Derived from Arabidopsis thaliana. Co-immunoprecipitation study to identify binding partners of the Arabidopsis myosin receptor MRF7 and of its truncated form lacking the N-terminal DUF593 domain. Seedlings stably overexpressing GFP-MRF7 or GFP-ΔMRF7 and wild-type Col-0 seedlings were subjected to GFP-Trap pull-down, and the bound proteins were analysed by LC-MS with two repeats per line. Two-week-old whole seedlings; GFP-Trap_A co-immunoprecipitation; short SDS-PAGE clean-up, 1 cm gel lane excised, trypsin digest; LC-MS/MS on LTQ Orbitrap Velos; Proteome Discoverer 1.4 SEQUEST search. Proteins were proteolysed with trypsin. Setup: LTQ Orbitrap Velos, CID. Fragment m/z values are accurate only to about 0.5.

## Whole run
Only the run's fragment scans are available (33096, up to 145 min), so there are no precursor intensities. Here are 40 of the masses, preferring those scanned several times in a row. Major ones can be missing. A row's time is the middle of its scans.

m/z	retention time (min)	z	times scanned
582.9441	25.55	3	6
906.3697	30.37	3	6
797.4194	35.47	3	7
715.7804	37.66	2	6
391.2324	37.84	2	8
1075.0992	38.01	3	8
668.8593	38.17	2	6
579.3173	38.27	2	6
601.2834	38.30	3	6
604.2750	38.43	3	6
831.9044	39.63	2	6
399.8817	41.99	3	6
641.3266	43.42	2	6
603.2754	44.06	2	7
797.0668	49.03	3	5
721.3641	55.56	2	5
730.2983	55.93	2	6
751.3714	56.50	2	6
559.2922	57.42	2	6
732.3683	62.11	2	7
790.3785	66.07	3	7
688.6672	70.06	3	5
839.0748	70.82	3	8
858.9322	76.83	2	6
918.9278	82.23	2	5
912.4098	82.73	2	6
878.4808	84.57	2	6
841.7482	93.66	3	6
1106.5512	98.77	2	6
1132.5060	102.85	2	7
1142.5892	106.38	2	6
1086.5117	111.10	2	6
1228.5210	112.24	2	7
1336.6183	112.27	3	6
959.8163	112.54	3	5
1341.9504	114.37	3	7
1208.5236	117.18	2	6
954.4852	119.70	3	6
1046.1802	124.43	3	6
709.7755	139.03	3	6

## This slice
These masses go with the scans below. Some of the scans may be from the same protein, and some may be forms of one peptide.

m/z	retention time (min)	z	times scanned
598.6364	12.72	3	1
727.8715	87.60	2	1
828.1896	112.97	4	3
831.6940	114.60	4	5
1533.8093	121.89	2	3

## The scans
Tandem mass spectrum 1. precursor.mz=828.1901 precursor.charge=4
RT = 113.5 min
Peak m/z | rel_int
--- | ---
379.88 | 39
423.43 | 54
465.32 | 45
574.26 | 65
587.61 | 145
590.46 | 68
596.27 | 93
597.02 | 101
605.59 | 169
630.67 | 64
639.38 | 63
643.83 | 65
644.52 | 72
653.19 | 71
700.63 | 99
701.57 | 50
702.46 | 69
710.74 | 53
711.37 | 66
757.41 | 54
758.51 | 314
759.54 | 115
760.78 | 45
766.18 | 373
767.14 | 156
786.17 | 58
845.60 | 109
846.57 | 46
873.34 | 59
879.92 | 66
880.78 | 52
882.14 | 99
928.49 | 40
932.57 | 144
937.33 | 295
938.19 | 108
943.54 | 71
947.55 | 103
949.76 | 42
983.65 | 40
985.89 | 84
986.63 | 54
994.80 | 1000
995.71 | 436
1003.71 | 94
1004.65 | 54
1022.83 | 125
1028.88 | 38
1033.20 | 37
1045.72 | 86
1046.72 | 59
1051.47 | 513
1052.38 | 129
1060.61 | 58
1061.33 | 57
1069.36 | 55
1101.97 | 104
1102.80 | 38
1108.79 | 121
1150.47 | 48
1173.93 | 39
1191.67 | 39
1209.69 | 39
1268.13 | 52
What each peak is: 590.46 = y5, 758.51 = y7, 379.88 = y7++, 845.60 = y8, 423.43 = y8++, 932.57 = y9, 1045.72 = y10, 1173.93 = y11, 587.61 = y11++, 700.63 = y13++, 766.18 = y14++, 937.33 = y17++, 994.80 = y18++, 1051.47 = y19++, 1101.97 = y20++, 465.32 = b4, 1108.79 = b10, 1209.69 = b11, 605.59 = b11++, 1069.36 = b19++, 985.89 = y18-H2O++, 1003.71 = b18-H2O++, 759.54 = y7 M+1, 846.57 = y8 M+1, 1046.72 = y10 M+1
Candidates:
1) IITHPNFNGNTLDNDIMLIKLSSPATLNSR, near certain

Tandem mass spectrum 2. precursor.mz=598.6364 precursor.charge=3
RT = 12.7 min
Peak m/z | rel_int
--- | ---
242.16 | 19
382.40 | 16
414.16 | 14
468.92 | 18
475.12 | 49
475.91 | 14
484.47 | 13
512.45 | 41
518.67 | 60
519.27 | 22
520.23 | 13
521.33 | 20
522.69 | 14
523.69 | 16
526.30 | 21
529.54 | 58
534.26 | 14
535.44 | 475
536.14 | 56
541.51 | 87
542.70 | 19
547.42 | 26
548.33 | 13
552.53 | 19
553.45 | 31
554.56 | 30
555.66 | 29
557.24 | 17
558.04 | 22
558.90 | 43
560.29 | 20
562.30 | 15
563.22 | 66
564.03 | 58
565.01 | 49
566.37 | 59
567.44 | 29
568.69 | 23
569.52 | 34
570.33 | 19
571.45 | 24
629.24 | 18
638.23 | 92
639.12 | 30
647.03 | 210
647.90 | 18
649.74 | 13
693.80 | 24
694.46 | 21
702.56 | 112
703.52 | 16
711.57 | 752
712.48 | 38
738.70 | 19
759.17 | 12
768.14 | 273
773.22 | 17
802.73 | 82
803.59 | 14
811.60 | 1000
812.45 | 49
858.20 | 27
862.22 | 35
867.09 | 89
What each peak is: 521.33 = y5, 647.03 = y12++, 711.57 = y13++, 768.14 = y14++, 811.60 = y15++, 541.51 = y15+++, 702.56 = y13-H2O++, 535.44 = y15-H2O+++, 638.23 = y12-H2O++ or y12-NH3++, 802.73 = y15-H2O++ or y15-NH3++
Candidates:
1) ATSIEQQSSVNKGESTK, near certain

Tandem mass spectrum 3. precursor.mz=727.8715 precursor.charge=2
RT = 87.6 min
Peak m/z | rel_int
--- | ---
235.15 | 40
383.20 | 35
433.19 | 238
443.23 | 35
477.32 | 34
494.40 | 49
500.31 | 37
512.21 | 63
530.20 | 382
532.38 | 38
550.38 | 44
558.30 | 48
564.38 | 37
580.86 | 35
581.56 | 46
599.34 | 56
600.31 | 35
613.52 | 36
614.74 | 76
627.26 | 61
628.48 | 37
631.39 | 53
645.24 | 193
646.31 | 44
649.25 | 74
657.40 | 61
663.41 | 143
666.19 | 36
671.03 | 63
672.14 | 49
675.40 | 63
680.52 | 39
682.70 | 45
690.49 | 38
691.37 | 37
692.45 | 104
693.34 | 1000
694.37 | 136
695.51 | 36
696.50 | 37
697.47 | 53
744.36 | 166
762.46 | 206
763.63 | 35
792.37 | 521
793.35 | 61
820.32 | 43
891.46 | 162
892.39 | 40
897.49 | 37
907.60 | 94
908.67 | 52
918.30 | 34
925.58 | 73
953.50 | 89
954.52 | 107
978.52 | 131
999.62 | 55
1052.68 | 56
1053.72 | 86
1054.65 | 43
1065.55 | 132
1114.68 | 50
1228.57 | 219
What each peak is: 433.19 = y3, 530.20 = y4, 693.34 = y5, 792.37 = y6, 891.46 = y7, 978.52 = y8, 1065.55 = y9, 1228.57 = y10, 477.32 = b4, 564.38 = b5, 663.41 = b6, 762.46 = b7, 925.58 = b8, 512.21 = y4-H2O, 675.40 = y5-H2O, 645.24 = b6-H2O, 744.36 = b7-H2O, 907.60 = b8-H2O, 897.49 = a8, 646.31 = b6-H2O M+1, 694.37 = y5 M+1, 763.63 = b7 M+1, 793.35 = y6 M+1, 892.39 = y7 M+1, 908.67 = b8-H2O M+1
Candidates:
1) ILYSSVVYPHNY, near certain

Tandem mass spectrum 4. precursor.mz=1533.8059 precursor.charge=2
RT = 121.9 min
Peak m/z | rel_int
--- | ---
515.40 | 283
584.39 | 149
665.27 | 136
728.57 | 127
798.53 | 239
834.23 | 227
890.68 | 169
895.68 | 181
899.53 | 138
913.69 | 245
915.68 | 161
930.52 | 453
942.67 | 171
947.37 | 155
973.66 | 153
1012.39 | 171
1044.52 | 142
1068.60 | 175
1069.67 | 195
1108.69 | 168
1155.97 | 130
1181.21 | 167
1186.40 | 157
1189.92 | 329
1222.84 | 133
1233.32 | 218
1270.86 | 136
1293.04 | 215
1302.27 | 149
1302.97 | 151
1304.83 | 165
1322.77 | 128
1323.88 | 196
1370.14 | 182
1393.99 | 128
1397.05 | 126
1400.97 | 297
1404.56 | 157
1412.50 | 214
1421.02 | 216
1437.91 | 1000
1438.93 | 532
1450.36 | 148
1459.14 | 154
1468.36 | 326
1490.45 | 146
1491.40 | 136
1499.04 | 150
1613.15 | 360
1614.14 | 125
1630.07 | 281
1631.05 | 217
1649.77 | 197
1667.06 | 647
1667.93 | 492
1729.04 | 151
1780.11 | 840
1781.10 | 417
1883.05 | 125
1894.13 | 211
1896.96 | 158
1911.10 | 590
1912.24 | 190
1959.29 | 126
Against scan 1, this peptide measures about 243.13 Da lighter. The peaks in common include scan 1's b10. Shifted by that mass: that scan's y7 to 515.40 (y5 here), y11 to 930.52 (y9 here).
What each peak is: 515.40 = y5, 930.52 = y9, 1400.97 = y13, 1630.07 = y15, 1959.29 = y18, 1421.02 = y26++, 1108.69 = b10, 1322.77 = b12, 1437.91 = b13, 1667.06 = b15, 834.23 = b15++, 1780.11 = b16, 890.68 = b16++, 1911.10 = b17, 1189.92 = b21++, 1233.32 = b22++, 584.39 = y6-H2O, 913.69 = y9-NH3, 1270.86 = y12-NH3, 1499.04 = y14-NH3, 1304.83 = b12-H2O, 1894.13 = b17-NH3, 1883.05 = a17, 1438.93 = b13 M+1, 1631.05 = y15 M+1, 1667.93 = b15 M+1, 1781.10 = b16 M+1, 1912.24 = b17 M+1
Candidates:
1) IITHPNFNGNTLDNDIMLIKLSSPATLN, very likely

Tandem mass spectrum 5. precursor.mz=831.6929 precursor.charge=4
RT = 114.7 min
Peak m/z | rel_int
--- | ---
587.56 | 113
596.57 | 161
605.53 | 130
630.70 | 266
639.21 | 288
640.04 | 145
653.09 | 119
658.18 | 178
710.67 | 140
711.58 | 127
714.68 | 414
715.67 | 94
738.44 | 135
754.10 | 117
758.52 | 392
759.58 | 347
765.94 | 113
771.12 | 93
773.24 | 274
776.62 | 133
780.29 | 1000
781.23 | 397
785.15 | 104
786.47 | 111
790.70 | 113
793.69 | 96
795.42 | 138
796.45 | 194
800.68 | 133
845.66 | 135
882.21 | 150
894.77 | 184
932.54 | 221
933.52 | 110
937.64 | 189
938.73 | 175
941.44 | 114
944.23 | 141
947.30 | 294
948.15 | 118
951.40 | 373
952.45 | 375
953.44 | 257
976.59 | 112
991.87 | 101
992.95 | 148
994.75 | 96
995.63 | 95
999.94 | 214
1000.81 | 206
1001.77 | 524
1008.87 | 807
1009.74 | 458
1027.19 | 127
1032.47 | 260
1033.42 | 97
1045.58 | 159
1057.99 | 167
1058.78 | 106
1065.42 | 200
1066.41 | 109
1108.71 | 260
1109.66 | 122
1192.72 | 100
What each peak is: no ion series assigned
Candidates: unassigned

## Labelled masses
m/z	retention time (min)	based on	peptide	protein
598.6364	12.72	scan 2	ATSIEQQSSVNKGESTK	YCF54
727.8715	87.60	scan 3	ILYSSVVYPHNY	PPA5 (or a close relative)
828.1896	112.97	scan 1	IITHPNFNGNTLDNDIMLIKLSSPATLNSR	Trypsin (P00761) of Sus scrofa, a contaminant
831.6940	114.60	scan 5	unknown	-
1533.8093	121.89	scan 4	IITHPNFNGNTLDNDIMLIKLSSPATLN	Trypsin (P00761) of Sus scrofa, a contaminant

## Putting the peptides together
- Scans 1 and 4: 2 peptides of Trypsin (P00761, Sus scrofa), a common contaminant. These scans cover residues 78-107 of its 231 residues.